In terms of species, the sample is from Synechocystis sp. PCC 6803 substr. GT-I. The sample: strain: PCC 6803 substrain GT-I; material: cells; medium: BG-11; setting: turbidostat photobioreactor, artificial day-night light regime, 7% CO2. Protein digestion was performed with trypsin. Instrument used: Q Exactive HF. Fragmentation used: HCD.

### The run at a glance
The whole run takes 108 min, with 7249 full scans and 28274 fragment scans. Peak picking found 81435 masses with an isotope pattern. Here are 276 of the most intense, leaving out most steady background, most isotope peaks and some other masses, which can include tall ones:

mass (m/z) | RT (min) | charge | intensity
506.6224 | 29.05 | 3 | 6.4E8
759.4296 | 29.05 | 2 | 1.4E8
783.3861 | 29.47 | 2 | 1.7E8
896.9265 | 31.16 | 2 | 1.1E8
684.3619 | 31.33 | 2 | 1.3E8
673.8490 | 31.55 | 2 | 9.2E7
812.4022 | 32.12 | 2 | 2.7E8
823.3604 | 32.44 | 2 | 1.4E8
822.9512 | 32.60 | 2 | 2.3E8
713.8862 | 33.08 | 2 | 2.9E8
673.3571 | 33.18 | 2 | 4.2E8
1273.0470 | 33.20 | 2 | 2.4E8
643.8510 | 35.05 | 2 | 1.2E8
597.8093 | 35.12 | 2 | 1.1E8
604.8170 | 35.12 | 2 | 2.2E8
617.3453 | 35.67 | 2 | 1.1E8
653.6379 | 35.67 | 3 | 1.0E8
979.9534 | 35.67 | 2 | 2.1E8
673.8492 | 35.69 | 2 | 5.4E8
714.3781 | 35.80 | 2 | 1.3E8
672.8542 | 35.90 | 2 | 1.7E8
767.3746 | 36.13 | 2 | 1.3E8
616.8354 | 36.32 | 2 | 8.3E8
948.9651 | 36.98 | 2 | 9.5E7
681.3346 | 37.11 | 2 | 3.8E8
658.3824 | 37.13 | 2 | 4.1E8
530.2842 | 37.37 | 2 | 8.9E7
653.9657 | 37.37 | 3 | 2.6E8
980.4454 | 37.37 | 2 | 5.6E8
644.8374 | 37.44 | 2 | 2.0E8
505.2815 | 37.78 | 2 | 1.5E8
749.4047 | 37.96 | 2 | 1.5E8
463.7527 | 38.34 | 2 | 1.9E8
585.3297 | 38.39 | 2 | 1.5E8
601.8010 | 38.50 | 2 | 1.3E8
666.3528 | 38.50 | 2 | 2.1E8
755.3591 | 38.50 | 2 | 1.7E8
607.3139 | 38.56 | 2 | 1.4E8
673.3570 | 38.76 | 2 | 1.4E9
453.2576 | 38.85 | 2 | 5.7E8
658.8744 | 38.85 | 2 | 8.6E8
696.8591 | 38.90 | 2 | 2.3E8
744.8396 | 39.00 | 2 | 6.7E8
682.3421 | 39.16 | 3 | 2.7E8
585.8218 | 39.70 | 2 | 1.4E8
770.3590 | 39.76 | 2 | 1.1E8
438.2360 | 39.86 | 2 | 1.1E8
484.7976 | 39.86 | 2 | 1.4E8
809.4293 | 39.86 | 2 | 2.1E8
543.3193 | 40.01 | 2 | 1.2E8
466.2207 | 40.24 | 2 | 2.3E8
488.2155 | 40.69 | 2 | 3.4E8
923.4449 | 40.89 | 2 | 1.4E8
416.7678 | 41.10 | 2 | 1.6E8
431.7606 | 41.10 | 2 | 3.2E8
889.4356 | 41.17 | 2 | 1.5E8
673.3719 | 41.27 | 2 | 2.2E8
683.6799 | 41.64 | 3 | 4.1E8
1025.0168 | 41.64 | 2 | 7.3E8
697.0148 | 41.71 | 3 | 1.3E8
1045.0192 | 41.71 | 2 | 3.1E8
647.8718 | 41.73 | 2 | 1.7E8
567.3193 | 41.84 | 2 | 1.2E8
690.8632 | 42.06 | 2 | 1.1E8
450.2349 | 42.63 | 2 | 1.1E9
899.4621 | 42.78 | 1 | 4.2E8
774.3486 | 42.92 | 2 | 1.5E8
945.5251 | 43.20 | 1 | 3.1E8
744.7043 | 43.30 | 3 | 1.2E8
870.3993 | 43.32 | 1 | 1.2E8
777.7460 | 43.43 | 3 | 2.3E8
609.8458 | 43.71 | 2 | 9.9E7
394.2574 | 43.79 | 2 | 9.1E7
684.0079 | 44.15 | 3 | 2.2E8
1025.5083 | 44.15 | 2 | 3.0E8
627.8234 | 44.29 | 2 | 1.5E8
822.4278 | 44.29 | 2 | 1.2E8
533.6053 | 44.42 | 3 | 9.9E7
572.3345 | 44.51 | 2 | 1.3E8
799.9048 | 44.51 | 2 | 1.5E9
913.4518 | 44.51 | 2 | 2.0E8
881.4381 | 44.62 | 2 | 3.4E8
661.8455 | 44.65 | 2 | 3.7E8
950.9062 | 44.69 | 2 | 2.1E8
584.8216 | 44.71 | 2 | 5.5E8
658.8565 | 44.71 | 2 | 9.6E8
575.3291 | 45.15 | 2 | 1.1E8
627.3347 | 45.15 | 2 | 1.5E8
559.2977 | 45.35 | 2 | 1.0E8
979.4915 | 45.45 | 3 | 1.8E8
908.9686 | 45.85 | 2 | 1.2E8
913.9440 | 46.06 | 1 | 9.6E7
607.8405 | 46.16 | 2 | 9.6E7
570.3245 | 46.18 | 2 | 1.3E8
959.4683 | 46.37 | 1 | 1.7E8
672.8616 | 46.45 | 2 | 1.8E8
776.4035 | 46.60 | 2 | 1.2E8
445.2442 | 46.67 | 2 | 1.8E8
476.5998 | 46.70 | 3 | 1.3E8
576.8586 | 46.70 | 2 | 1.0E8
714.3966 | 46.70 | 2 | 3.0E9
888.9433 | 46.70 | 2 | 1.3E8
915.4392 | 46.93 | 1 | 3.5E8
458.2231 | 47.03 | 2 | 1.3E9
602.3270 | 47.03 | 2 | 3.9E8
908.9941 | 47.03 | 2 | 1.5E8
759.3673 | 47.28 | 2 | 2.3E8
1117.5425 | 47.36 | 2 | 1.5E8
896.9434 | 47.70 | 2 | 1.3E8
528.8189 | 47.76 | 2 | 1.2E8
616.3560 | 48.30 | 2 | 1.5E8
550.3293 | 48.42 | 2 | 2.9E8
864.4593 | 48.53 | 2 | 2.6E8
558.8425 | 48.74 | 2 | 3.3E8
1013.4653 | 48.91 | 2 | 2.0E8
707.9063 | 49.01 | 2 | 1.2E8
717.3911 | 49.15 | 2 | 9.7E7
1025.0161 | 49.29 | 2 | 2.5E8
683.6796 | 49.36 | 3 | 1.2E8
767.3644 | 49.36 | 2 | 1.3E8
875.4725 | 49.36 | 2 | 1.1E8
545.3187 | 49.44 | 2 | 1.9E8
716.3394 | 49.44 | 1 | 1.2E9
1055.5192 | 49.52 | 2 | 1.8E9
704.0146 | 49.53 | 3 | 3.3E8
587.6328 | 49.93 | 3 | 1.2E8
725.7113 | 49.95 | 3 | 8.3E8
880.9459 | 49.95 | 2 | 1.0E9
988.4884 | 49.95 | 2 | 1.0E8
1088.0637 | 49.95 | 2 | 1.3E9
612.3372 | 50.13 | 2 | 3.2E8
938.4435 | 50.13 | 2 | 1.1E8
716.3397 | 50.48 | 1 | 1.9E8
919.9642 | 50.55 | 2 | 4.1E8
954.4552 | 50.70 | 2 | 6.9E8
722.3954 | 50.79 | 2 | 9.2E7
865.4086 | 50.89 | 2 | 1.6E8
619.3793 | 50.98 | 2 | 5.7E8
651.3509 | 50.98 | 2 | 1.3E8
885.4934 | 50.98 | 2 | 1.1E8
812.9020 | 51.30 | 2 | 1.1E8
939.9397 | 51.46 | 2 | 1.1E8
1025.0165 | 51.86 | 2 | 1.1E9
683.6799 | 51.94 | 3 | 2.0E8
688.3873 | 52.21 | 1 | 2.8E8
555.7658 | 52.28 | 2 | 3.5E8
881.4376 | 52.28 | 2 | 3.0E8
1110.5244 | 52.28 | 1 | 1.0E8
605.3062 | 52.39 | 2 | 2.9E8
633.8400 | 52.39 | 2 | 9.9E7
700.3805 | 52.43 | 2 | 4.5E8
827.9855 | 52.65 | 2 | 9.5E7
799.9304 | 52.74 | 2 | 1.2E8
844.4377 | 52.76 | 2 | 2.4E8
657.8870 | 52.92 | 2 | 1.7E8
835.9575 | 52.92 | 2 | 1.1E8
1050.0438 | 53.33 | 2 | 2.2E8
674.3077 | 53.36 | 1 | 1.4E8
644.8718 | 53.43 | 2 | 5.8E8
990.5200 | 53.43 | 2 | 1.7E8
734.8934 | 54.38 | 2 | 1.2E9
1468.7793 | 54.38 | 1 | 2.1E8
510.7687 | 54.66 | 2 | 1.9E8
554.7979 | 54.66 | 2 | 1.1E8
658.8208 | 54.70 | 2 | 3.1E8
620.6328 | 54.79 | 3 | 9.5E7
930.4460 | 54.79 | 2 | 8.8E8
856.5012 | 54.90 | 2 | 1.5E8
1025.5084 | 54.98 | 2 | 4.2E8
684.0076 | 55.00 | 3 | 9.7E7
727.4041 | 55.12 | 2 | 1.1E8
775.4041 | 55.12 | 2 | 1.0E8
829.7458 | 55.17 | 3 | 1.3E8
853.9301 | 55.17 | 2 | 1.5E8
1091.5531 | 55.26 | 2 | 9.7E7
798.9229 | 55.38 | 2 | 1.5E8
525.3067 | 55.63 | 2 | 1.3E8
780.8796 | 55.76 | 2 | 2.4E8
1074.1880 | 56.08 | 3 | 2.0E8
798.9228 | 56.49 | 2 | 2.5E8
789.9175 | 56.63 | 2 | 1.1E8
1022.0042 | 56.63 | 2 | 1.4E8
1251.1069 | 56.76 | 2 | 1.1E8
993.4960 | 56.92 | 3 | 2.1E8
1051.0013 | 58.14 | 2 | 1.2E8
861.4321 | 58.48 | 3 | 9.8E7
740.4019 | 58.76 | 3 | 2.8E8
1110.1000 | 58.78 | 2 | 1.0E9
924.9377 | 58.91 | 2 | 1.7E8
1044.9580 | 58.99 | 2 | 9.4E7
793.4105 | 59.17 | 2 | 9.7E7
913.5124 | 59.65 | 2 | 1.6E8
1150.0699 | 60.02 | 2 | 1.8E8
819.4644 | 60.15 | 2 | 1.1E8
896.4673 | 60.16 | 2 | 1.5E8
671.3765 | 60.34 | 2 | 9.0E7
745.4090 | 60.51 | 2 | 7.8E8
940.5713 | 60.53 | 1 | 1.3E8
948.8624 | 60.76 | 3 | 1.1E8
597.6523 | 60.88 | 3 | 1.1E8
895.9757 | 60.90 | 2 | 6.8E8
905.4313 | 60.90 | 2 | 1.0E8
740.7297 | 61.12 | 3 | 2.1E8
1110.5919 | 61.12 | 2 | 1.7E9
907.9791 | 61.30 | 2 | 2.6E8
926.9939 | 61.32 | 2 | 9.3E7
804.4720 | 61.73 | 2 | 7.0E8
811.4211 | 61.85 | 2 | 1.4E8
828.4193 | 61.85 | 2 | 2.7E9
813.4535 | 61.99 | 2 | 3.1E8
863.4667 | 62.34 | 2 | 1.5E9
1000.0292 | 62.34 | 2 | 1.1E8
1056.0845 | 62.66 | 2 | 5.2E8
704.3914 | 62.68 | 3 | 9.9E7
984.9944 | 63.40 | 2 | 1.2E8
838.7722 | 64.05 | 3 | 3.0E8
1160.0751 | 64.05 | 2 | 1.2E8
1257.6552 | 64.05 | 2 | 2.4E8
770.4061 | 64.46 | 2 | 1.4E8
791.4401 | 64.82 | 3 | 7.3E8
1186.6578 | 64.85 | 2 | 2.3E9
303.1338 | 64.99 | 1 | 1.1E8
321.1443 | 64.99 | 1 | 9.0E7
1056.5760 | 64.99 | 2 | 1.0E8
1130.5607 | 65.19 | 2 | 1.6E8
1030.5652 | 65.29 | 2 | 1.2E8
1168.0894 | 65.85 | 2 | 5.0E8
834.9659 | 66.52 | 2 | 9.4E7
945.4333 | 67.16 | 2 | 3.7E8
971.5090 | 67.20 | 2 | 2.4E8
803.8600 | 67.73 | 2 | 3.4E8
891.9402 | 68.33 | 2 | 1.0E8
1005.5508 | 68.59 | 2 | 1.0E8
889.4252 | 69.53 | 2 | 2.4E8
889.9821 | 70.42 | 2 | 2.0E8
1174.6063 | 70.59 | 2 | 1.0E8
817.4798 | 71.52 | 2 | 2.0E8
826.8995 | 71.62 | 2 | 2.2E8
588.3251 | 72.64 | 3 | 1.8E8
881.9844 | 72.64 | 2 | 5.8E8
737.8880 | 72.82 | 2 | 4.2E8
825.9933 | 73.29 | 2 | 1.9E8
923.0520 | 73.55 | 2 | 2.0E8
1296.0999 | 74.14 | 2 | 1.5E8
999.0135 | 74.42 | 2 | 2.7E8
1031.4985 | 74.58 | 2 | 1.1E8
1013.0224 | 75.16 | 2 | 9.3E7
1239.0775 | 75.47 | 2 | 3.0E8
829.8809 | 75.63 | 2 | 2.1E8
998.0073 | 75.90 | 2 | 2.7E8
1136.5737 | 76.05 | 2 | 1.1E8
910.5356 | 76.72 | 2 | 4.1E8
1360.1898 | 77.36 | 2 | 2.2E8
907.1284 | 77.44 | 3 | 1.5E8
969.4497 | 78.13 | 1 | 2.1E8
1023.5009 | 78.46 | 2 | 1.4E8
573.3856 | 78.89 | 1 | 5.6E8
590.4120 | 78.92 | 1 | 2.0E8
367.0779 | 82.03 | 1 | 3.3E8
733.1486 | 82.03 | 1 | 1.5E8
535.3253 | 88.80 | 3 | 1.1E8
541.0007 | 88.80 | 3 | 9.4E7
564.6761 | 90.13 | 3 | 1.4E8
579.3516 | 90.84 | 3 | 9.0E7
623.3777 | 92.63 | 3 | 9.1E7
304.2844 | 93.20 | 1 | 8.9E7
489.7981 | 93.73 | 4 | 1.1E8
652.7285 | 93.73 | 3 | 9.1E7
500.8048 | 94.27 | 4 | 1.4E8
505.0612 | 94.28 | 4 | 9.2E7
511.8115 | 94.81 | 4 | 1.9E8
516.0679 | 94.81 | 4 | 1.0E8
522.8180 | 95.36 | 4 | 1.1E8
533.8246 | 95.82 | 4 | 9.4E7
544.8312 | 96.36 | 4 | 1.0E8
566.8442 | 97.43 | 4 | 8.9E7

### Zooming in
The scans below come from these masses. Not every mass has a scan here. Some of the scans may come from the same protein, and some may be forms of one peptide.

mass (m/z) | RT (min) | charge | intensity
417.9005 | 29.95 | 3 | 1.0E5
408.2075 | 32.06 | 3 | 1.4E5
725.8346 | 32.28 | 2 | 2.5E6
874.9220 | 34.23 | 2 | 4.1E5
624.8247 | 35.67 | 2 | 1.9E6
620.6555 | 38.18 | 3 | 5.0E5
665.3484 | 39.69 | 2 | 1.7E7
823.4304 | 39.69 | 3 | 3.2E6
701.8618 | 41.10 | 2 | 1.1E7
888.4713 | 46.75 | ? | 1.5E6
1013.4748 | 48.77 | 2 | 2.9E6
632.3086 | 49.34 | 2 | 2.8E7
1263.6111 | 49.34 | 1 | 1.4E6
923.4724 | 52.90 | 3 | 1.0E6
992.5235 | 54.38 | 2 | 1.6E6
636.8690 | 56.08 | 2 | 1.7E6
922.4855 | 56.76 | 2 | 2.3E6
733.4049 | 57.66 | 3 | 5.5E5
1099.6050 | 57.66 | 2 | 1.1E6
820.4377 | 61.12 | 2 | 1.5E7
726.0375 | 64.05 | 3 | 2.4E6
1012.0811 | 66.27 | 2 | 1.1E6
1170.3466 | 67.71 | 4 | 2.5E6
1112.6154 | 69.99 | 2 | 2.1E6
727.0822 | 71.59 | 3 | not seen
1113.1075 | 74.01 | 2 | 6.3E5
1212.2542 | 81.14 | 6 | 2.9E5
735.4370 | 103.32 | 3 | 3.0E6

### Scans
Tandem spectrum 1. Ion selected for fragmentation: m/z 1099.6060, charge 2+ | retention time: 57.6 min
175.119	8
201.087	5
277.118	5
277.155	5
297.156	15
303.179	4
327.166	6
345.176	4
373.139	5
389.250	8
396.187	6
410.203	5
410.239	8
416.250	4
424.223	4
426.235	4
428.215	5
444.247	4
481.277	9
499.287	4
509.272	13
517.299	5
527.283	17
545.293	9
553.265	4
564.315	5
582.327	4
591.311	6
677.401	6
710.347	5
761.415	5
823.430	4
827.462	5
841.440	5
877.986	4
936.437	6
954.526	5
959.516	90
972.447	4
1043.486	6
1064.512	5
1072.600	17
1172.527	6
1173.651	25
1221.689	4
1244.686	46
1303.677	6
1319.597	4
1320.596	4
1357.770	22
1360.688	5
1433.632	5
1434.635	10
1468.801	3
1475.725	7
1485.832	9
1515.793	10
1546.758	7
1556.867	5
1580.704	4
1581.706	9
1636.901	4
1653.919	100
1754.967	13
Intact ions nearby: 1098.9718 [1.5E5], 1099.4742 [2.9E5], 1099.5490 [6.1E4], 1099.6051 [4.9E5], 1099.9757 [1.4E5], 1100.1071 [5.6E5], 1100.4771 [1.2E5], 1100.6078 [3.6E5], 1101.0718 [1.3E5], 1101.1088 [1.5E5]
Top candidate: VGSSLTPAQIATLPTGLSDTLR (prob. 99%)
Protein: Slr2018 protein (slr2018, P73238)
Fragment matches: y16 at 1653.919, y9 at 959.516, y12 at 1244.686, y11 at 1173.651, y13 at 1357.770, y10 at 1072.600, b6-H2O at 527.283, internal PAQ at 297.156, y17 at 1754.967, y14 at 1485.832, b6 at 545.293, internal PAQIA at 481.277, y3 at 389.250, y1 at 175.119, internal PAQI at 410.239, y5 at 591.311, y16^2+ at 827.462, y15 at 1556.867, b9 at 841.440, a6 at 517.299, y7 at 761.415, b10 at 954.526, y17^2+ at 877.986, b13-H2O at 1221.689, y16-NH3 at 1636.901, a5 at 416.250, b5 at 444.247, internal GSSL at 345.176, b5-H2O at 426.235, b9-H2O at 823.430, internal PAQIAT at 582.327, y14-NH3 at 1468.801

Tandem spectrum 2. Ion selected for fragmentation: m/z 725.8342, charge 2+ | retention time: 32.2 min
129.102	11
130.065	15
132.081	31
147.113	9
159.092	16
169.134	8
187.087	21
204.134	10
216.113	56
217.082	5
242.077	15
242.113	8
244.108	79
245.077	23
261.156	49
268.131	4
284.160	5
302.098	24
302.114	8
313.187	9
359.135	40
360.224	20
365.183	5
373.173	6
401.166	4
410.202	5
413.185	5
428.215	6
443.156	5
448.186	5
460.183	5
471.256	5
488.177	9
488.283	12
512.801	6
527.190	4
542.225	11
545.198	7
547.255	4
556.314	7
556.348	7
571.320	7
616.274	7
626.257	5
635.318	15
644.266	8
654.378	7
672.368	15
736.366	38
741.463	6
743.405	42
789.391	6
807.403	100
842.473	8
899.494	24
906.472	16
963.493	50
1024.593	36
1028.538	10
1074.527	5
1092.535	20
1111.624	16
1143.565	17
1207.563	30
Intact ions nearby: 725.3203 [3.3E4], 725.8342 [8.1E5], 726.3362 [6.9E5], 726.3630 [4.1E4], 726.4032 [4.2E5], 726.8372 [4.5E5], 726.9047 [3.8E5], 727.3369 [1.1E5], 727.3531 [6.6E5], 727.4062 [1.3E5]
Top candidate: GWDEGVATM(+15.99)QVGGK (prob. 99%)
Protein: Peptidyl-prolyl cis-trans isomerase (ytfC, P73037)
Fragment matches: y8 at 807.403, b2 at 244.108, a2 at 216.113, y10 at 963.493, y3 at 261.156, y8-CH4SO at 743.405, b3 at 359.135, y7 at 736.366, y12 at 1207.563, y10-CH4SO at 899.494, internal DEG at 302.098, internal DE at 245.077, y11 at 1092.535, y4 at 360.224, y12-CH4SO at 1143.565, y9 at 906.472, imm(W) at 159.092, y6 at 635.318, y7-CH4SO at 672.368, y5 at 488.283, y1-H2O at 129.102, y11-CH4SO at 1028.538, y2 at 204.134, y1 at 147.113, b4 at 488.177, b6 at 644.266, y9-CH4SO at 842.473, internal WD at 302.114, y6-CH4SO at 571.320, b5 at 545.198, a6 at 616.274, y8-H2O at 789.391, b6-H2O at 626.257, a4 at 460.183, internal DE-CO at 217.082, y11-H2O at 1074.527, y5-NH3 at 471.256, internal ATM(+15.99)Q at 448.186, internal DEGV at 401.166, b5-H2O at 527.190
Apparently also in the isolation window: SGPVSPWGKPALGAK (2+, m/z 726.40): b3 at 242.113, b5 at 428.215, y6 at 556.348, y8 at 741.463, y10 at 1024.593, y11 at 1111.624

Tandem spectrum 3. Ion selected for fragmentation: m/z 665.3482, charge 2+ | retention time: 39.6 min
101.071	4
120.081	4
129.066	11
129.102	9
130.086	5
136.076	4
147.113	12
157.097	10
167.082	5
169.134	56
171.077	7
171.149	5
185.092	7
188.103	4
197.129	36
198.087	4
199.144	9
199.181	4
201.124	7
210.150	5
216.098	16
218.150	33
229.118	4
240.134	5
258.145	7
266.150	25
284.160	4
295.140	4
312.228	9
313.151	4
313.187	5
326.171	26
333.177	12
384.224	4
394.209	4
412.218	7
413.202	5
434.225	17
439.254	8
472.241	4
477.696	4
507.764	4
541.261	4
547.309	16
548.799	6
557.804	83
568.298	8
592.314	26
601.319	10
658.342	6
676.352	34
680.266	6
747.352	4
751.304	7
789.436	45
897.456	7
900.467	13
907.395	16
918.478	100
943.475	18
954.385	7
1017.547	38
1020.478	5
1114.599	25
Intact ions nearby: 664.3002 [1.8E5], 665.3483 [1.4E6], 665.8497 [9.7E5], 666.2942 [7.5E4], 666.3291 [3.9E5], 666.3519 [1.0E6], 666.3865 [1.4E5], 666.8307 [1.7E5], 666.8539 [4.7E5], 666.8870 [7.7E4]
Top candidate: AGSPVEIELTDAK (prob. 99%)
Protein: Dihydrolipoyl dehydrogenase (lpdA, P72740)
Fragment matches: y8 at 918.478, y10^2+ at 557.804, internal PV-CO at 169.134, y7 at 789.436, y9 at 1017.547, internal PV at 197.129, y6 at 676.352, y2 at 218.150, y11-H2O^2+ at 592.314, internal PVE at 326.171, y10 at 1114.599, internal SPV-H2O at 266.150, y4 at 434.225, y5 at 547.309, b3 at 216.098, y8-H2O at 900.467, y3 at 333.177, y1 at 147.113, b2 at 129.066, y11^2+ at 601.319, internal SP-CO at 157.097, y1-H2O at 129.102, internal PVEIE at 568.298, internal PVEI at 439.254, internal SP at 185.092, y2-NH3 at 201.124, b5 at 412.218, y6-H2O at 658.342, y10-H2O^2+ at 548.799, internal SPVE at 413.202, internal SP-H2O at 167.082, y1-NH3 at 130.086, internal SPV at 284.160, b3-H2O at 198.087, b4 at 313.151, a5 at 384.224, a3 at 188.103, b6 at 541.261, internal VE at 229.118, b5-H2O at 394.209, b4-H2O at 295.140, a2 at 101.071

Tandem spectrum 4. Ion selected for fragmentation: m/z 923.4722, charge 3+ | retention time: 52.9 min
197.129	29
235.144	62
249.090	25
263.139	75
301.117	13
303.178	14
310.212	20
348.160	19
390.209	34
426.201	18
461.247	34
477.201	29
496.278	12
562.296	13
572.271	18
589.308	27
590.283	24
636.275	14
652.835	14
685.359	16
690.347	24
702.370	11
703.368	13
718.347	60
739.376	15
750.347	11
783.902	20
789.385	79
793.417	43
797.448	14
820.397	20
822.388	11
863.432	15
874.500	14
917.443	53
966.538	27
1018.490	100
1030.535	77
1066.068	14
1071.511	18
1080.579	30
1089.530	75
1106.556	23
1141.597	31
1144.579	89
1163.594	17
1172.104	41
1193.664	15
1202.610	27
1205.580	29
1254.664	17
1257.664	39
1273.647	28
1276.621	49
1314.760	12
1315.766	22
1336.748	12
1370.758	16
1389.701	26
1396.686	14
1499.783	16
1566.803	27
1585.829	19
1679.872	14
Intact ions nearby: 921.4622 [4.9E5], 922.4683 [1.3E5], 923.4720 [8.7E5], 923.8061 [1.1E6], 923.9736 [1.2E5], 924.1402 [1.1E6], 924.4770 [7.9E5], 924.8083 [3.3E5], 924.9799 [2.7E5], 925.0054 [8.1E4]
Top candidate: VYYPDGRPFLSTVALATQAEQASQR (prob. 99%)
Protein: Sll0995 protein (sll0995, P73130)
Fragment matches: y9 at 1018.490, y7 at 789.385, b2 at 263.139, y10 at 1089.530, a2 at 235.144, y6 at 718.347, y8 at 917.443, y22^2+ at 1172.104, y4 at 461.247, y3 at 390.209, y12 at 1273.647, y5 at 589.308, y11 at 1202.610, b14 at 1566.803, b14^2+ at 783.902, b3 at 426.201, y10-H2O at 1071.511, y22-NH3^2+ at 1163.594, b13-H2O^2+ at 739.376, y20^2+ at 1066.068, b15 at 1679.872, y2 at 303.178, b12 at 1396.686
Apparently also in the isolation window: M(+15.99)TVELINPIAIEQGM(+15.99)R (2+, m/z 923.97): b2 at 249.090, b3 at 348.160, b4 at 477.201, b5 at 590.283, y5 at 636.275, b6 at 703.368, y7 at 820.397, y9 at 1030.535, y10 at 1144.579, y11 at 1257.664, y13 at 1499.783

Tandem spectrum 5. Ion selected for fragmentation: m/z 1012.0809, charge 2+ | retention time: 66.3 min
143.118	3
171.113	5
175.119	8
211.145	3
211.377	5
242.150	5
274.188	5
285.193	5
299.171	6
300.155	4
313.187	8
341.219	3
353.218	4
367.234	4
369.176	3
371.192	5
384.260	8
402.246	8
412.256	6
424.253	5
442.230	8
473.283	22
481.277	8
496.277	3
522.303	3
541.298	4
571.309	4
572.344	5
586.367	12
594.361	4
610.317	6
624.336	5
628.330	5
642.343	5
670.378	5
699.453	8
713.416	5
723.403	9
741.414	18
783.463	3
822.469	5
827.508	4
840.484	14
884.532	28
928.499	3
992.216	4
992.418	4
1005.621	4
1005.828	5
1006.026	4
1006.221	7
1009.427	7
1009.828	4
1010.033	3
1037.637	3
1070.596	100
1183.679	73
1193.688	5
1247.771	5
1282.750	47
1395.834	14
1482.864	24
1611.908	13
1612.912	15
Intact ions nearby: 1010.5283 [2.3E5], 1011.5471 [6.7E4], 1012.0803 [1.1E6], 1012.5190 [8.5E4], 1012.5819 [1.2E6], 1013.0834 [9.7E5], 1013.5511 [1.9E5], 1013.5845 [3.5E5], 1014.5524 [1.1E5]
Top candidate: VAAGLESLVLGEGQILAQVR (prob. 99%)
Protein: Glutamyl-tRNA reductase (hemA, P28463)
Fragment matches: y10 at 1070.596, y11 at 1183.679, y12 at 1282.750, y8 at 884.532, y14 at 1482.864, y4 at 473.283, b8 at 741.414, y15 iso1 at 1612.912, b9 at 840.484, y13 at 1395.834, y15 at 1611.908, y5 at 586.367, b8-H2O at 723.403, y1 at 175.119, y6 at 699.453, a5 at 384.260, internal LAQ at 313.187, y3 at 402.246, b7-H2O at 610.317, b4 at 299.171, b5 at 412.256, y2 at 274.188, b2 at 171.113, internal AGLE at 371.192, b3 at 242.150, b9-H2O at 822.469, a8 at 713.416, b7 at 628.330, y7 at 827.508, b6 at 541.298, internal GLE at 300.155, a2 at 143.118

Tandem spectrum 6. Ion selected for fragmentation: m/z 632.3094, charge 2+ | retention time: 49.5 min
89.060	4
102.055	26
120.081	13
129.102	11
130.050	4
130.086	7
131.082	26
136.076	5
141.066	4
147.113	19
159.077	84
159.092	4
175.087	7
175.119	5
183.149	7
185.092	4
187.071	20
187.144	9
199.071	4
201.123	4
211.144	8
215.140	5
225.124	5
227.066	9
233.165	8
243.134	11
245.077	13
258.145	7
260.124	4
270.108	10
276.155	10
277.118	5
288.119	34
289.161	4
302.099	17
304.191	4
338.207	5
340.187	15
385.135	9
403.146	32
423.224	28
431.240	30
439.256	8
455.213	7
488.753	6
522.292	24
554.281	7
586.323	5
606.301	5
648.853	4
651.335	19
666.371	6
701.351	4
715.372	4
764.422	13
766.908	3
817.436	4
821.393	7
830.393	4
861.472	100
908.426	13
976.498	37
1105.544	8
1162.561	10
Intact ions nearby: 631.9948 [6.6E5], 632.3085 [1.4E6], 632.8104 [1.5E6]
Top candidate: TGEDPLEVFEK (prob. 99%)
Protein: Small ribosomal subunit protein uS7 (rpsG, P74229)
Fragment matches: y7 at 861.472, b2 at 159.077, y8 at 976.498, b3 at 288.119, b4 at 403.146, y7^2+ at 431.240, y3 at 423.224, a2 at 131.082, imm(E) at 102.055, y4 at 522.292, internal GE at 187.071, y1 at 147.113, y5 at 651.335, internal GED at 302.099, internal PLE at 340.187, internal ED at 245.077, y6 at 764.422, imm(F) at 120.081, y1-H2O at 129.102, internal LE at 243.134, b3-H2O at 270.108, y10 at 1162.561, y2 at 276.155, internal ED-H2O at 227.066, b4-H2O at 385.135, internal PL at 211.144, internal PLEV at 439.256, y9 at 1105.544, y1-NH3 at 130.086, internal PL-CO at 183.149, internal EDPL at 455.213, y2-H2O at 258.145, y8^2+ at 488.753, internal LE-H2O at 225.124, internal PLEVF at 586.323, internal FE at 277.118, internal LE-CO at 215.140, b2-H2O at 141.066, a3 at 260.124

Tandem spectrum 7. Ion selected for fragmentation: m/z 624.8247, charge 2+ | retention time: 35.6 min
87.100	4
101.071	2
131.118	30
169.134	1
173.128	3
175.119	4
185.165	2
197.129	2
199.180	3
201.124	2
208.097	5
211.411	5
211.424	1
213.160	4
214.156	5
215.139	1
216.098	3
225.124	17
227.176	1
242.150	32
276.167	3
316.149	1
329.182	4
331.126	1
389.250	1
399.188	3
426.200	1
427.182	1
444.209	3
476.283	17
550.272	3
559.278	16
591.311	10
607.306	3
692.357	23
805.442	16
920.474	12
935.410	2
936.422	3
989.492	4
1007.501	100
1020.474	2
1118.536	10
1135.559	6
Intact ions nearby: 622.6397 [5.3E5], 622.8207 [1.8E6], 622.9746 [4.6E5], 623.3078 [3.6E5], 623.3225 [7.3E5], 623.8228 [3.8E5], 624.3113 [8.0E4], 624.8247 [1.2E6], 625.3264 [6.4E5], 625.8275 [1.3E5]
Top candidate: IQSDLTN(+0.98)SLTR (prob. 99%)
Protein: Dihydrolipoyl dehydrogenase (lpdA, P72740)
Fragment matches: y9 at 1007.501, b2 at 242.150, y6 at 692.357, y4 at 476.283, b2-NH3 at 225.124, y10-H2O^2+ at 559.278, y7 at 805.442, y8 at 920.474, y5 at 591.311, y10-NH3 at 1118.536, y10 at 1135.559, a2 at 214.156, y1 at 175.119, y9-H2O at 989.492, b3 at 329.182, b4 at 444.209, internal SL-CO at 173.128, y2 at 276.167, internal QS at 216.098, internal LT-H2O at 197.129, imm(Q) at 101.071, internal SL at 201.124, b4-NH3 at 427.182, internal QSD at 331.126, internal LT at 215.139, internal SDL at 316.149, y3 at 389.250, b4-H2O at 426.200

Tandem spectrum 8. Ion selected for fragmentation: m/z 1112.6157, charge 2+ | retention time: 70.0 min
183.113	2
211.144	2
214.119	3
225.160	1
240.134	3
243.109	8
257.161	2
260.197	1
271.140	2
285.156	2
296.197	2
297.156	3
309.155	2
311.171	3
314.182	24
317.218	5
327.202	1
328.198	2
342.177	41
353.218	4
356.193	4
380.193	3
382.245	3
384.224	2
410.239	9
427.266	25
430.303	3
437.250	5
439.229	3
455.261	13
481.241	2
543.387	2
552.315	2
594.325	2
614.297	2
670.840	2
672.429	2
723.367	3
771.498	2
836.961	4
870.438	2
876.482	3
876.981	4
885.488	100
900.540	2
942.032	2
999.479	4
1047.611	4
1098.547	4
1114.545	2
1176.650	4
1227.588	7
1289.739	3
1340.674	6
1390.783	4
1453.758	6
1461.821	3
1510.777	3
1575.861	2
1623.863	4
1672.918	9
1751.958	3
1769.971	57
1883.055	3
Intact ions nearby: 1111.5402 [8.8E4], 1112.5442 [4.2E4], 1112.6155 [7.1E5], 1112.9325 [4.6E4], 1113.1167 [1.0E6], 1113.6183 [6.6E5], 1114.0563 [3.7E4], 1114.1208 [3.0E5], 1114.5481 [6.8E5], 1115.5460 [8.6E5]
Top candidate: GAGGVIPPNATLEFEVELLGIK (prob. 99%)
Protein: Peptidyl-prolyl cis-trans isomerase (ytfC, P73037)
Fragment matches: y16^2+ at 885.488, y16 at 1769.971, b5 at 342.177, a6 at 427.266, a5 at 314.182, b6 at 455.261, y15 at 1672.918, b4 at 243.109, b6-H2O at 437.250, y3 at 317.218, y10 at 1176.650, y16-NH3^2+ at 876.981, y9 at 1047.611, y15^2+ at 836.961, y12 at 1390.783, internal PPNA at 380.193, y4 at 430.303, y17 at 1883.055, y11 at 1289.739, y16-H2O at 1751.958, y16-H2O^2+ at 876.482, internal GGV at 214.119, y13 at 1461.821, y5 at 543.387, y14 at 1575.861, internal PPN at 309.155, internal PPNAT at 481.241, y8 at 900.540, y7 at 771.498, internal PPNATL at 594.325, b7 at 552.315, y6 at 672.429, y17^2+ at 942.032, internal IP at 211.144, internal AGGV at 285.156, internal GGVI at 327.202, y2 at 260.197

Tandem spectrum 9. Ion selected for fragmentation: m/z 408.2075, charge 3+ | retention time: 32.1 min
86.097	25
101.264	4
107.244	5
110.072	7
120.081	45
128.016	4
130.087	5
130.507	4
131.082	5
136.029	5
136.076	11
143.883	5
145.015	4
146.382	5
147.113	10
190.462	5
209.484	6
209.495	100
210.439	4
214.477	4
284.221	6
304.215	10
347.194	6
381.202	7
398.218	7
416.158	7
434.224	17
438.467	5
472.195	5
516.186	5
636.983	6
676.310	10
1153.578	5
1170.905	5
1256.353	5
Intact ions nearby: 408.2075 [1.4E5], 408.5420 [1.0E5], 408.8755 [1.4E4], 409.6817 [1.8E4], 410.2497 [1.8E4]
Top candidate: FLHYDISAEK (prob. 99%)
Protein: Probable branched-chain-amino-acid aminotransferase (ilvE, P54691)
Fragment matches: imm(F) at 120.081, imm(L/I) at 86.097, y4 at 434.224, imm(Y) at 136.076, y1 at 147.113, b5 at 676.310, imm(H) at 110.072, internal HYD at 416.158, b3 at 398.218, y3 at 347.194, y1-NH3 at 130.087

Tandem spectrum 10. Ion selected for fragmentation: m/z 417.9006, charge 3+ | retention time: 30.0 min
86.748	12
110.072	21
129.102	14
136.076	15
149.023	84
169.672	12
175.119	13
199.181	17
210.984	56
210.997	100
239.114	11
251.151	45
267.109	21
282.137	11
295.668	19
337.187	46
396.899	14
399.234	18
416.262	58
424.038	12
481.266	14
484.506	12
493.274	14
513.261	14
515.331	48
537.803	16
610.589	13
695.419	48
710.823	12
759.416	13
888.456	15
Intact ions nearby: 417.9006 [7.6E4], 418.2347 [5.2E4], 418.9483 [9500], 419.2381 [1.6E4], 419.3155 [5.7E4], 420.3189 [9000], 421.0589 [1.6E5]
Top candidate: ILHEPM(+15.99)VQLR (prob. 99%)
Protein: Glutamyl-tRNA reductase (hemA, P28463)
Fragment matches: y3 at 416.262, y6-CH4SO at 695.419, y4 at 515.331, imm(H) at 110.072, b5^2+ at 295.668, y3-NH3 at 399.234, a2 at 199.181, y7 at 888.456, y8-CH4SO^2+ at 481.266, b4 at 493.274, y8^2+ at 513.261, y6 at 759.416, y1 at 175.119

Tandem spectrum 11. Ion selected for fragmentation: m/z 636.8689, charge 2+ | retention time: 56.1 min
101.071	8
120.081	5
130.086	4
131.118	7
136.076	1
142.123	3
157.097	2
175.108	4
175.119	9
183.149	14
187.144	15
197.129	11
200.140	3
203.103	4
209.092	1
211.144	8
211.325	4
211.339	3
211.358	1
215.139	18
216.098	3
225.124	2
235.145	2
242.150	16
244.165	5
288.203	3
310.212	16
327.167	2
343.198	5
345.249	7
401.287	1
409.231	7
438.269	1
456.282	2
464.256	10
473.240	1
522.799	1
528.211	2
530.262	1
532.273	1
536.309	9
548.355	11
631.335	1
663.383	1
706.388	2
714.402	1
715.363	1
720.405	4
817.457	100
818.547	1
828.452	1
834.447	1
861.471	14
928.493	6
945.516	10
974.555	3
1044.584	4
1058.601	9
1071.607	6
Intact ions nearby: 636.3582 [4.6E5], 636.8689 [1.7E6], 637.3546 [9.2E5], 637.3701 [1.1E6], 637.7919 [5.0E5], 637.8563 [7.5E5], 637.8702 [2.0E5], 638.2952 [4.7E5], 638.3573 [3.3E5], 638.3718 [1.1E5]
Top candidate: LTLQPGDFLIR (prob. 99%)
Protein: Sll0524 protein (sll0524, Q55521)
Fragment matches: y7 at 817.457, b2 at 215.139, b3-H2O at 310.212, internal LQ at 242.150, a2 at 187.144, b2-H2O at 197.129, y4 at 548.355, y8 at 945.516, y8-H2O^2+ at 464.256, y9 at 1058.601, y1 at 175.119, b5-NH3 at 536.309, imm(Q) at 101.071, y7^2+ at 409.231, y8-NH3 at 928.493, imm(F) at 120.081, internal TLQ at 343.198, y6 at 720.405, y2 at 288.203, b4 at 456.282, y3 at 401.287, internal PGDFL at 530.262, b4-H2O at 438.269, y5 at 663.383
Apparently also in the isolation window: TTPIFDLELPK (2+, m/z 637.36): b2 at 203.103, y2 at 244.165, y6 at 714.402, y7 at 861.471, y8 at 974.555, y9 at 1071.607

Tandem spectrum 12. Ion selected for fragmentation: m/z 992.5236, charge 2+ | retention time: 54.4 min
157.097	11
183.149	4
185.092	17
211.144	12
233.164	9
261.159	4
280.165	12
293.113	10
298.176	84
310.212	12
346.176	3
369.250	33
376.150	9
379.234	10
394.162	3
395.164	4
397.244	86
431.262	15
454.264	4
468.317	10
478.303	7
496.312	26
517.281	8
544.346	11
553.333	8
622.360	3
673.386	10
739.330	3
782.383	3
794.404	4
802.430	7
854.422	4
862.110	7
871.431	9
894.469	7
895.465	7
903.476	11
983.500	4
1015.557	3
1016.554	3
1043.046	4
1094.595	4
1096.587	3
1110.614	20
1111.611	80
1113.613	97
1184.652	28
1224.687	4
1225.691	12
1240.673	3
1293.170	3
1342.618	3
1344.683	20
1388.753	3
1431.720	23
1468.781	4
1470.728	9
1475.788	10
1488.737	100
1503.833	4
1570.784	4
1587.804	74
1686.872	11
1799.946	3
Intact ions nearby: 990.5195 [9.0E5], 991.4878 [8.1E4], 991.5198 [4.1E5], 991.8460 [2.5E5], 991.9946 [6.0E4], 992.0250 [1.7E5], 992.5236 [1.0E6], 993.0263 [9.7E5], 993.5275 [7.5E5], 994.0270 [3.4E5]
Top candidate: SPLVVGSC(+57.02)APLTEELGNLK (prob. 99%)
Protein: Sll0744 protein (sll0744, Q55989)
Fragment matches: y14 at 1488.737, y10 at 1113.613, b4 at 397.244, b3 at 298.176, y15 at 1587.804, a4 at 369.250, y11 at 1184.652, b5 at 496.312, y13 at 1431.720, y12 at 1344.683, b2 at 185.092, y4 at 431.262, b3-H2O at 280.165, internal PL at 211.144, internal PLV at 310.212, y8 at 903.476, y16 at 1686.872, a2 at 157.097, y5 at 544.346, y6 at 673.386, b4-H2O at 379.234, a5 at 468.317, b9 at 871.431, y14-H2O at 1470.728, b6 at 553.333, y7 at 802.430, b5-H2O at 478.303, y15^2+ at 794.404, internal PL-CO at 183.149, y15-NH3 at 1570.784, y10-NH3 at 1096.587, y17 at 1799.946, y9 at 1016.554, b7-H2O at 622.360, b8-H2O at 782.383

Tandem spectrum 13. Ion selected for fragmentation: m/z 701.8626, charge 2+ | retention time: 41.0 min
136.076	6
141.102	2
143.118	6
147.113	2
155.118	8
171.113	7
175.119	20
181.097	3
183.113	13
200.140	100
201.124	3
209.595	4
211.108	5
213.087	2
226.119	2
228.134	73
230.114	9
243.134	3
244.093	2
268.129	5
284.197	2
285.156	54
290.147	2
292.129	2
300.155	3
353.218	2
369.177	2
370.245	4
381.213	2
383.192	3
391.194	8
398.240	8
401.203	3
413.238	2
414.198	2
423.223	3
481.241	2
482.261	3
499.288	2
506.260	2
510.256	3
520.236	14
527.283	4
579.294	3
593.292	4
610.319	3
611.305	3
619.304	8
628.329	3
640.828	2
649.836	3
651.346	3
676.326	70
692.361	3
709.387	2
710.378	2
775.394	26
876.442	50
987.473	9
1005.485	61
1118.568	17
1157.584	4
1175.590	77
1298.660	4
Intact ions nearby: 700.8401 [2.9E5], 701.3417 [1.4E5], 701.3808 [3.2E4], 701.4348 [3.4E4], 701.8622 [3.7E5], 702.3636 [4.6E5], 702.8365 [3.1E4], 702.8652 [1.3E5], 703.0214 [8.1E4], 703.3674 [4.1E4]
Top candidate: NLGLETVGVETDR (prob. 99%)
Protein: Dihydrolipoyl dehydrogenase (lpdA, P72740)
Fragment matches: a2 at 200.140, y11 at 1175.590, b2 at 228.134, y6 at 676.326, y9 at 1005.485, b3 at 285.156, y8 at 876.442, y7 at 775.394, y1 at 175.119, y10 at 1118.568, y4 at 520.236, internal TV-H2O at 183.113, y9-H2O at 987.473, b4 at 398.240, y5 at 619.304, y3 at 391.194, internal LG at 171.113, internal LG-CO at 143.118, b2-NH3 at 211.108, b3-NH3 at 268.129, a4 at 370.245, b5 at 527.283, y11-H2O at 1157.584, internal LE at 243.134, b6 at 628.329, b6-NH3 at 611.305, internal GLE at 300.155, b6-H2O at 610.319, internal TV at 201.124, b5-NH3 at 510.256, y11-H2O^2+ at 579.294, internal GLET at 401.203, a5 at 499.288, b7-H2O at 709.387, internal LGL at 284.197, y2 at 290.147, b7-NH3 at 710.378, internal LGLE at 413.238, b4-NH3 at 381.213

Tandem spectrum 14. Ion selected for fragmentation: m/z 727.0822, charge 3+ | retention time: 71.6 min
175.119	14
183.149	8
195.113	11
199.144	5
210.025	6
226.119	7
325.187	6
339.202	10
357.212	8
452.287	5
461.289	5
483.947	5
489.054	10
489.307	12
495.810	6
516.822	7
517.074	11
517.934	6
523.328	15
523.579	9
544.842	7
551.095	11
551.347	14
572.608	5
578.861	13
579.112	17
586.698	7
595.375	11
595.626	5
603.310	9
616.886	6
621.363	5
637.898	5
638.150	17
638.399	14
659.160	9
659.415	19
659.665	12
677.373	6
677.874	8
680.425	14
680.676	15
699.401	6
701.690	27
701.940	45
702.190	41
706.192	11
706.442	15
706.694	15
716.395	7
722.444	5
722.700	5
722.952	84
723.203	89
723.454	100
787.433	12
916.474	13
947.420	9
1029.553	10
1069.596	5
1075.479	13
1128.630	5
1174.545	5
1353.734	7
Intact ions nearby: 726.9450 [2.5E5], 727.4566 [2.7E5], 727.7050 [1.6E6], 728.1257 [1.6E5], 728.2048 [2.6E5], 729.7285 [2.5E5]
Top candidate: GISVLLTAAPQVLEALNDQVK (prob. 90%)
Protein: Sll1971 protein (sll1971, P73369)
Fragment matches: y8 at 916.474, y7 at 787.433, b4-H2O at 339.202, y9 at 1029.553, y5 at 603.310, b4 at 357.212, y12^2+ iso1 at 677.874, y12 at 1353.734, y6 at 716.395, y12^2+ at 677.373, b5-H2O at 452.287, y10 at 1128.630

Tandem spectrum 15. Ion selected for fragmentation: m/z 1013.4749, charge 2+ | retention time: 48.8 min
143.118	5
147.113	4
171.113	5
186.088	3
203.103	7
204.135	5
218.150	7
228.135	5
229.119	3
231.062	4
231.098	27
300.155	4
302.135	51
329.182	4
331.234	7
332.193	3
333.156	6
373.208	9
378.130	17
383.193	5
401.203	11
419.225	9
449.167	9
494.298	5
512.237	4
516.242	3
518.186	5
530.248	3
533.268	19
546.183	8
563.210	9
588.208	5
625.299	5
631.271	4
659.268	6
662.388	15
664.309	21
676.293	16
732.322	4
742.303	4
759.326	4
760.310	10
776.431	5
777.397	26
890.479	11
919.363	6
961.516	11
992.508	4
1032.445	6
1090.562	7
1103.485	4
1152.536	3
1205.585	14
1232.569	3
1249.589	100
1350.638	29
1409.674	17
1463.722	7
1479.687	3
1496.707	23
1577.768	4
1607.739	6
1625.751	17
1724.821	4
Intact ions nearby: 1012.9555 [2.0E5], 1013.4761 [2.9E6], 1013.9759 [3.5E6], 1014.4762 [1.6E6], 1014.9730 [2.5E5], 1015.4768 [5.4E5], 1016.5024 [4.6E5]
Top candidate: TEAVESGFDEAILMNSQGK (prob. 99%)
Protein: Probable branched-chain-amino-acid aminotransferase (ilvE, P54691)
Fragment matches: b3 at 302.135, b2 at 231.098, y7 at 777.397, y14 at 1496.707, y6 at 664.309, y5 at 533.268, y15 at 1625.751, y13 at 1409.674, y11 at 1205.585, y8 at 890.479, b4 at 401.203, y9 at 961.516, a4 at 373.208, internal GFDE at 449.167, y4 at 419.225, y10 at 1090.562, a2 at 203.103, b15 at 1607.739, internal AV-CO at 143.118, y2 at 204.135, b4-H2O at 383.193, internal AV at 171.113, y16 at 1724.821, y1 at 147.113, internal EAV at 300.155, b5-H2O at 512.237, b5 at 530.248, y5-NH3 at 516.242, internal VE at 229.119, y3 at 332.193, internal QG at 186.088, y14-NH3 at 1479.687

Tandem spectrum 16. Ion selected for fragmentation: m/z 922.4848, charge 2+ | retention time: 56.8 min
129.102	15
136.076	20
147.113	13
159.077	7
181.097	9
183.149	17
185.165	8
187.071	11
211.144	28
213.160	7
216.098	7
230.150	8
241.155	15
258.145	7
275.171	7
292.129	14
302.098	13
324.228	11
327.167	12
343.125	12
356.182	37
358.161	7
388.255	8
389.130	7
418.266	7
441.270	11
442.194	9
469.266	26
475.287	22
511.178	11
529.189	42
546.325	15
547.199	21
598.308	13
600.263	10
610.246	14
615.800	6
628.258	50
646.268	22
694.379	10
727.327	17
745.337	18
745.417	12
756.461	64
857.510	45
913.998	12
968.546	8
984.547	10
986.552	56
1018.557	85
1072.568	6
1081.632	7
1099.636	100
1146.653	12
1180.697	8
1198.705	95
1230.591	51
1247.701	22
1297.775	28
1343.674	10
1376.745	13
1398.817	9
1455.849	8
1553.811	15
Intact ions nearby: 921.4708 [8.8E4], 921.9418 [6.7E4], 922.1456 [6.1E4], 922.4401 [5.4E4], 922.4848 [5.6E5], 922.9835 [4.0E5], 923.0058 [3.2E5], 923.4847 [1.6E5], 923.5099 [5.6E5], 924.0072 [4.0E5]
Top candidate: DADSGTVVLETPLASLQK (prob. 99%)
Protein: Sll0524 protein (sll0524, Q55521)
Fragment matches: y10 at 1099.636, y11 at 1198.705, y7 at 756.461, y9 at 986.552, b7-H2O at 628.258, y8 at 857.510, b6-H2O at 529.189, internal PL at 211.144, y12 at 1297.775, y4 at 475.287, b7 at 646.268, b6 at 547.199, b8 at 745.337, internal PL-CO at 183.149, b8-H2O at 727.327, y1-H2O at 129.102, y5 at 546.325, b3 at 302.098, y1 at 147.113, internal VVLE at 441.270, b2 at 187.071, y13 at 1398.817, y9-H2O at 968.546, y14 at 1455.849, y3 at 388.255, y11-H2O at 1180.697, internal VL-CO at 185.165, internal VL at 213.160, y10-H2O at 1081.632, a2 at 159.077, y2 at 275.171, b4 at 389.130, y2-NH3 at 258.145

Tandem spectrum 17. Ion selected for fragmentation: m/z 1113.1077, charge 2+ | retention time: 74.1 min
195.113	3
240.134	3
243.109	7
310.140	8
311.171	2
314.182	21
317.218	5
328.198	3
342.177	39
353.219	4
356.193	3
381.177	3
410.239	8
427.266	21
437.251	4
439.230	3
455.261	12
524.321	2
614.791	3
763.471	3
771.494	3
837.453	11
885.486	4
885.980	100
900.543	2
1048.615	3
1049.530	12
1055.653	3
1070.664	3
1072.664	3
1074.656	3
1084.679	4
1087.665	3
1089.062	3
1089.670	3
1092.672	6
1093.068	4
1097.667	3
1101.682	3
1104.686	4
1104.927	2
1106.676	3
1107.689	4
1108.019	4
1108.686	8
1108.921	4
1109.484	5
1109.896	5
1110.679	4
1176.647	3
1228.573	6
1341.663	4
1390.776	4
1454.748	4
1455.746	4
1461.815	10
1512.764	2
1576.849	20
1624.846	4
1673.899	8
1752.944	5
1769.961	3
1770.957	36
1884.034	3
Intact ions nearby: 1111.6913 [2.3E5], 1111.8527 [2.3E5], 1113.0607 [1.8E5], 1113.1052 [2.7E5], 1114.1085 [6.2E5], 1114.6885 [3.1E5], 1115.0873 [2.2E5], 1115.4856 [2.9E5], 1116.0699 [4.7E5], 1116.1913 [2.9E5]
Compared with scan 8, the neutral mass is about 0.98 Da heavier. Recurring here: that scan's b5, b6, y3, y7, y8, y10, y12 and y13. Moved by the same mass, divided by the ion's charge: scan 8's y14 to 1576.849, y15 to 1673.899, y15^2+ to 837.453, y16 to 1770.957, y16^2+ to 885.980.
Top candidate: GAGGVIPPN(+0.98)ATLEFEVELLGIK (prob. 99%)
Protein: Peptidyl-prolyl cis-trans isomerase (ytfC, P73037)
Fragment matches: y16^2+ at 885.980, b5 at 342.177, y16 at 1770.957, a6 at 427.266, a5 at 314.182, y14 at 1576.849, b6 at 455.261, y15^2+ at 837.453, y13 at 1461.815, internal PPN(+0.98) at 310.140, y15 at 1673.899, b4 at 243.109, y3 at 317.218, y16-H2O at 1752.944, b6-H2O at 437.251, y12 at 1390.776, internal PP at 195.113, internal PPN(+0.98)A at 381.177, y10 at 1176.647, y7 at 771.494, y17 at 1884.034, y8 at 900.543

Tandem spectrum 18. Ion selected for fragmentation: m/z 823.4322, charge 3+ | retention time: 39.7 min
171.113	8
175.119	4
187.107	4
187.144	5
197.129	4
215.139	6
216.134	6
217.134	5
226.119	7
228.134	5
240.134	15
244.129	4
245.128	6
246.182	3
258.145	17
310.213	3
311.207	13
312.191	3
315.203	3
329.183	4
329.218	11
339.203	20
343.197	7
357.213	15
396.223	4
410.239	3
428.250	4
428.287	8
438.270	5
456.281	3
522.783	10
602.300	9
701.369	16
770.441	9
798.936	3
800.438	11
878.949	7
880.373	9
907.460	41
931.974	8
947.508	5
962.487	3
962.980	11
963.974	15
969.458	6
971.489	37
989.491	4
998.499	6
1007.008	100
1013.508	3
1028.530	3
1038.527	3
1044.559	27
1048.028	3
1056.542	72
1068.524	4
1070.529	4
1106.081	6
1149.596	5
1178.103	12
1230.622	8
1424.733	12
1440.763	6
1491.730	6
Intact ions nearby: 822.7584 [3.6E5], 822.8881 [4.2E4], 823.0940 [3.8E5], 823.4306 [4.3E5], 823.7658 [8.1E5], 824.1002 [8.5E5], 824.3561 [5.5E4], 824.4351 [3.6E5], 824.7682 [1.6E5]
Top candidate: LGSVVAQGC(+57.02)RPIGEPFVVNQGQR (prob. 99%)
Protein: Sll0524 protein (sll0524, Q55521)
Fragment matches: y18^2+ at 1007.008, y19^2+ at 1056.542, y16^2+ at 907.460, y17^2+ at 971.489, y9 at 1044.559, b4-H2O at 339.203, b3 at 258.145, y6 at 701.369, b3-H2O at 240.134, b4 at 357.213, y22^2+ at 1178.103, b14 at 1424.733, y7 at 800.438, y17-NH3^2+ at 962.980, a4 at 329.218, y9^2+ at 522.783, y5 at 602.300, b2 at 171.113, a5 at 428.287, y11 at 1230.622, internal GSV-H2O at 226.119, internal GSVV at 343.197, y15^2+ at 878.949, y13 at 1440.763, y18-NH3^2+ at 998.499, y20^2+ at 1106.081, internal PF at 245.128, y21^2+ at 1149.596, y8 at 947.508, internal PF-CO at 217.134, b5-H2O at 438.270, y1 at 175.119, internal SV at 187.107, internal GSV at 244.129, y19-NH3^2+ at 1048.028, b10 at 1028.530, y14^2+ at 798.936, b5 at 456.281, y17-H2O^2+ at 962.487

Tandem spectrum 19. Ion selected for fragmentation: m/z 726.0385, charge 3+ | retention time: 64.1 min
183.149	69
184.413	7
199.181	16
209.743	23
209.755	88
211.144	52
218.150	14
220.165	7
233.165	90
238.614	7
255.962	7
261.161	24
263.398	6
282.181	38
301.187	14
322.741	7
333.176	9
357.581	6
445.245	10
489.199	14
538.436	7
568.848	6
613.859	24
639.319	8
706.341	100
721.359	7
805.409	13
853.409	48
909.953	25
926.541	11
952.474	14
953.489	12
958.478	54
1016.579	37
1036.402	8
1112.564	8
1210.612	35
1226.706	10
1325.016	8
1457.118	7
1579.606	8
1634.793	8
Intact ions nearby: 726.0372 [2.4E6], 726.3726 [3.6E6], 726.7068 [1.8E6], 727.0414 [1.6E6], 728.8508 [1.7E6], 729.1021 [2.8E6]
Top candidate: FLPIAYFEDKFVPFEDAK (prob. 99%)
Protein: Probable branched-chain-amino-acid aminotransferase (ilvE, P54691)
Fragment matches: y6 at 706.341, a2 at 233.165, internal LP-CO at 183.149, y16^2+ at 958.478, internal LP at 211.144, y14^2+ at 853.409, internal PIA at 282.181, y15^2+ at 909.953, b2 at 261.161, y2 at 218.150, internal PFED at 489.199, y8 at 952.474, y7 at 805.409, internal PIAY at 445.245, y3 at 333.176, y16^3+ at 639.319, internal PIAYFE at 721.359

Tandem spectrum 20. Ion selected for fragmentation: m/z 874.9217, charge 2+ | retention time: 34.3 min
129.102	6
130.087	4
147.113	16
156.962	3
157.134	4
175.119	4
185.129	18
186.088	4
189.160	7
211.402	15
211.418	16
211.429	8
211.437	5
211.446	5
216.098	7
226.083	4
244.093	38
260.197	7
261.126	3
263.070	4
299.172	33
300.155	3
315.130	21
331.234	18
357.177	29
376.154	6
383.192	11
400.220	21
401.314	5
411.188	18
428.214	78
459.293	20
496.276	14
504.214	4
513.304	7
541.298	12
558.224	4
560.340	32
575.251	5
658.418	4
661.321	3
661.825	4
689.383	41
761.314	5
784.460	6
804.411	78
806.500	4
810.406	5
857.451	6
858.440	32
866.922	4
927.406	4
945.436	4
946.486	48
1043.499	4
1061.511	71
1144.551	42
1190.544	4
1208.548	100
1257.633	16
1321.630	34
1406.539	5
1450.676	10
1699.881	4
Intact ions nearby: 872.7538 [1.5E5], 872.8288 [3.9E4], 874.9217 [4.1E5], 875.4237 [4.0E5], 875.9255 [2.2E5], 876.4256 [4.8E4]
Top candidate: LANEIM(+15.99)DAAN(+0.98)ETGAAIK (prob. 99%)
Protein: Small ribosomal subunit protein uS7 (rpsG, P74229)
Fragment matches: y12 at 1208.548, y8 at 804.411, b4 at 428.214, y11 at 1061.511, y10 at 946.486, y12-CH4SO at 1144.551, y7 at 689.383, internal NE at 244.093, y13 at 1321.630, b3 at 299.172, y6 at 560.340, internal NEI at 357.177, a4 at 400.220, internal ANE at 315.130, y5 at 459.293, y3 at 331.234, b2 at 185.129, b4-NH3 at 411.188, y1 at 147.113, y13-CH4SO at 1257.633, b5 at 541.298, y14 at 1450.676, a5 at 513.304, y2 at 260.197, internal NE-CO at 216.098, internal IM(+15.99)D at 376.154, y1-H2O at 129.102, internal AN at 186.088, internal NE-H2O at 226.083, a2 at 157.134, y12-H2O at 1190.544, internal M(+15.99)D at 263.070, y13^2+ iso1 at 661.825, internal NEIM(+15.99) at 504.214, y11-H2O at 1043.499, y1-NH3 at 130.087, b9 at 945.436, y13^2+ at 661.321, internal IM(+15.99) at 261.126

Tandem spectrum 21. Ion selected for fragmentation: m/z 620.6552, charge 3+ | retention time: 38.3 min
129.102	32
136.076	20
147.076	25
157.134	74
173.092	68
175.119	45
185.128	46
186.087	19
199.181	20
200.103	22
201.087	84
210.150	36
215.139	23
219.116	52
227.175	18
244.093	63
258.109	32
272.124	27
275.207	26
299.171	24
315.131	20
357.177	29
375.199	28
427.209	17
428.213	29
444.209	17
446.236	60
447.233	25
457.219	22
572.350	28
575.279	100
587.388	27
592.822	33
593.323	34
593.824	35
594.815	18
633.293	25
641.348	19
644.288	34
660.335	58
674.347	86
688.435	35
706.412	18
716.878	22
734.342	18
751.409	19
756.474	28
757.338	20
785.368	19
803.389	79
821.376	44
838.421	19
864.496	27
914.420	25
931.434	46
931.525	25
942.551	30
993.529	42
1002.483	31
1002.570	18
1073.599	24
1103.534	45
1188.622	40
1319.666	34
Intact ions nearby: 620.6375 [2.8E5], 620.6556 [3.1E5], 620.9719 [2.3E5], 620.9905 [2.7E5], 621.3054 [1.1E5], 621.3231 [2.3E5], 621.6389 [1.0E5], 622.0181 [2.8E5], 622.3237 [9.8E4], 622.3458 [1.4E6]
Relative to scan 20, this peptide measures about 111.11 Da heavier. The peaks in common include that scan's b2, b3 and b4. Moved by the same mass, divided by the ion's charge: scan 20's y12 to 1319.666 (y13 here), y13^2+ to 716.878 (y14^2+ here).
Top candidate: LANEIMDAANETGAAIKK (prob. 99%)
Protein: Small ribosomal subunit protein uS7 (rpsG, P74229)
Fragment matches: a2 at 157.134, y13^2+ at 660.335, b2 at 185.128, y12 at 1188.622, y7 at 688.435, y13 at 1319.666, y1-H2O at 129.102, internal DAA at 258.109, b4 at 428.213, internal NEI at 357.177, y6 at 587.388, y2 at 275.207, y9 at 931.525, b3 at 299.171, y11 at 1073.599, internal GAA at 200.103, y14^2+ at 716.878, internal ANE at 315.131, y16^2+ at 838.421, y12^2+ at 594.815

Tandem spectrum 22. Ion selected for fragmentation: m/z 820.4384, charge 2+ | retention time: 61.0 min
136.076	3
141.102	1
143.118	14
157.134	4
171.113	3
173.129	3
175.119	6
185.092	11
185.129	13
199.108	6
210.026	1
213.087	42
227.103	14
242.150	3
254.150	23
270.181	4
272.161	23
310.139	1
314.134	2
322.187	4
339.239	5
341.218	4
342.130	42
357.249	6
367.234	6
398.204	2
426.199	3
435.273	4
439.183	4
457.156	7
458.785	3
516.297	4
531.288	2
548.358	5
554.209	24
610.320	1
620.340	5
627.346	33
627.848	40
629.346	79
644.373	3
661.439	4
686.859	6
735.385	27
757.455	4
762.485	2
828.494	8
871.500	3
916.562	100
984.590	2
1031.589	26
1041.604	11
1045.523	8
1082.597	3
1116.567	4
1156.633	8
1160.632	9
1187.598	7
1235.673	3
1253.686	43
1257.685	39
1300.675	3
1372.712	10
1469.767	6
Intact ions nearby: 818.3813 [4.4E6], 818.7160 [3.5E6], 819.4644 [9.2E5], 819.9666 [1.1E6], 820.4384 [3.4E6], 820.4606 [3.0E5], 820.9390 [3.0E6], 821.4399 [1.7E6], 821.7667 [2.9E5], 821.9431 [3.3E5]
Top candidate: GIPDPEDPGTILLFR (prob. 99%)
Protein: Probable branched-chain-amino-acid aminotransferase (ilvE, P54691)
Fragment matches: y8 at 916.562, y11^2+ at 629.346, internal DPE at 342.130, internal PD at 213.087, y11 at 1257.685, y13^2+ at 735.385, y9 at 1031.589, internal PDPED at 554.209, internal GTI-H2O at 254.150, internal GTI at 272.161, internal PE at 227.103, a2 at 143.118, internal PD-CO at 185.092, y12 at 1372.712, y10 at 1160.632, b12-H2O at 1187.598, internal DPED at 457.156, y13 at 1469.767, internal PE-CO at 199.108, y1 at 175.119, y12^2+ at 686.859, y4 at 548.358, y11-H2O^2+ at 620.340, internal PDPE at 439.183, y5 at 661.439, y3 at 435.273, y2 at 322.187, y9^2+ at 516.297, b2 at 171.113, b13-H2O at 1300.675, y8^2+ at 458.785, y6 at 762.485, internal PDP at 310.139

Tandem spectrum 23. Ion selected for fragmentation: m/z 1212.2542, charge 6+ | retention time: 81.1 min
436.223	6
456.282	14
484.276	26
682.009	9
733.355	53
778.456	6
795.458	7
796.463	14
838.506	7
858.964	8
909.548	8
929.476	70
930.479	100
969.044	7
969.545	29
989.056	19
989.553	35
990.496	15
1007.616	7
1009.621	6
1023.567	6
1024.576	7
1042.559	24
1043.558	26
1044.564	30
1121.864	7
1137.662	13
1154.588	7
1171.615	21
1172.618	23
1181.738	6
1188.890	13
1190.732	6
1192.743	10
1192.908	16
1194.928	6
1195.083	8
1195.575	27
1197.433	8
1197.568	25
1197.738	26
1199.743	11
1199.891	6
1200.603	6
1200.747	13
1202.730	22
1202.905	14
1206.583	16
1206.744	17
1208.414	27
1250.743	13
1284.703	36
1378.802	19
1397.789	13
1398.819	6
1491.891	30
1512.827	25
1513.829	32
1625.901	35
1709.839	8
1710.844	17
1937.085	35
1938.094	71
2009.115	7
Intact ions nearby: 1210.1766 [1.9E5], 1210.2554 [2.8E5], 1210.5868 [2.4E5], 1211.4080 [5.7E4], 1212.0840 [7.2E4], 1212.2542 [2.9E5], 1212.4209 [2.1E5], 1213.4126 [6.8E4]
Top candidate: not identified

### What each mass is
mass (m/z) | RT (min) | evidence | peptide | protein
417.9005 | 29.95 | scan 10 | ILHEPM(+15.99)VQLR | hemA
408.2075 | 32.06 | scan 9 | FLHYDISAEK | ilvE
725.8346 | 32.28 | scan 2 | GWDEGVATM(+15.99)QVGGK | ytfC
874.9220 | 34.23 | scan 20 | LANEIM(+15.99)DAAN(+0.98)ETGAAIK | rpsG
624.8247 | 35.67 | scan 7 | IQSDLTN(+0.98)SLTR | lpdA
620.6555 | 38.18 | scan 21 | LANEIMDAANETGAAIKK | rpsG
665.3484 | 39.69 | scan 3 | AGSPVEIELTDAK | lpdA
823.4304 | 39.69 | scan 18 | LGSVVAQGC(+57.02)RPIGEPFVVNQGQR | Sll0524 protein (Q55521)
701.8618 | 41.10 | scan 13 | NLGLETVGVETDR | lpdA
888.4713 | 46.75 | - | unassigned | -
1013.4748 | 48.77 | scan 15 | TEAVESGFDEAILMNSQGK | ilvE
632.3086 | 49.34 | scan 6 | TGEDPLEVFEK | rpsG
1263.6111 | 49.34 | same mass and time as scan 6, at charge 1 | TGEDPLEVFEK | rpsG
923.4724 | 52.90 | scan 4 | VYYPDGRPFLSTVALATQAEQASQR | Sll0995 protein (P73130)
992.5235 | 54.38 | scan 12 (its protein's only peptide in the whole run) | SPLVVGSC(+57.02)APLTEELGNLK | Sll0744 protein (Q55989) (rests on one peptide)
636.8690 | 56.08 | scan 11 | LTLQPGDFLIR | Sll0524 protein (Q55521)
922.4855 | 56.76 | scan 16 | DADSGTVVLETPLASLQK | Sll0524 protein (Q55521)
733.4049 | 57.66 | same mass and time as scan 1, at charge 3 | VGSSLTPAQIATLPTGLSDTLR | Slr2018 protein (P73238)
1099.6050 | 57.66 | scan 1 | VGSSLTPAQIATLPTGLSDTLR | Slr2018 protein (P73238)
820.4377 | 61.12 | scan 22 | GIPDPEDPGTILLFR | ilvE
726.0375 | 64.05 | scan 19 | FLPIAYFEDKFVPFEDAK | ilvE
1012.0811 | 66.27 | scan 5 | VAAGLESLVLGEGQILAQVR | hemA
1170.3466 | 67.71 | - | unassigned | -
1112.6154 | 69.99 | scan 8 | GAGGVIPPNATLEFEVELLGIK | ytfC
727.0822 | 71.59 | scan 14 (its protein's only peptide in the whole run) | GISVLLTAAPQVLEALNDQVK | Sll1971 protein (P73369) (rests on one peptide)
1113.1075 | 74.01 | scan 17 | GAGGVIPPN(+0.98)ATLEFEVELLGIK | ytfC
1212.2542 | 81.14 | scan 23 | unassigned | -
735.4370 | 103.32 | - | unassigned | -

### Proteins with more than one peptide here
- Scans 2, 8 and 17: 2 peptides of Peptidyl-prolyl cis-trans isomerase (ytfC, P73037). These scans cover residues 152-165 and 180-201 of its 201 residues.
- Scans 3, 7 and 13: 3 peptides of Dihydrolipoyl dehydrogenase (lpdA, P72740). These scans cover residues 99-109, 247-259 and 284-296 of its 474 residues.
- Scans 5 and 10: 2 peptides of Glutamyl-tRNA reductase (hemA, P28463). These scans cover residues 103-122 and 390-399 of its 427 residues.
- Scans 6, 20 and 21: 3 peptides of Small ribosomal subunit protein uS7 (rpsG, P74229). These scans cover residues 54-64 and 120-137 of its 156 residues.
- Scans 9, 15, 19 and 22: 4 peptides of Probable branched-chain-amino-acid aminotransferase (ilvE, P54691). These scans cover residues 4-21, 41-55, 69-78 and 169-187 of its 305 residues.
- Scans 11, 16 and 18: 3 peptides of Sll0524 protein (sll0524, Q55521). These scans cover residues 236-258, 268-285 and 313-323 of its 447 residues.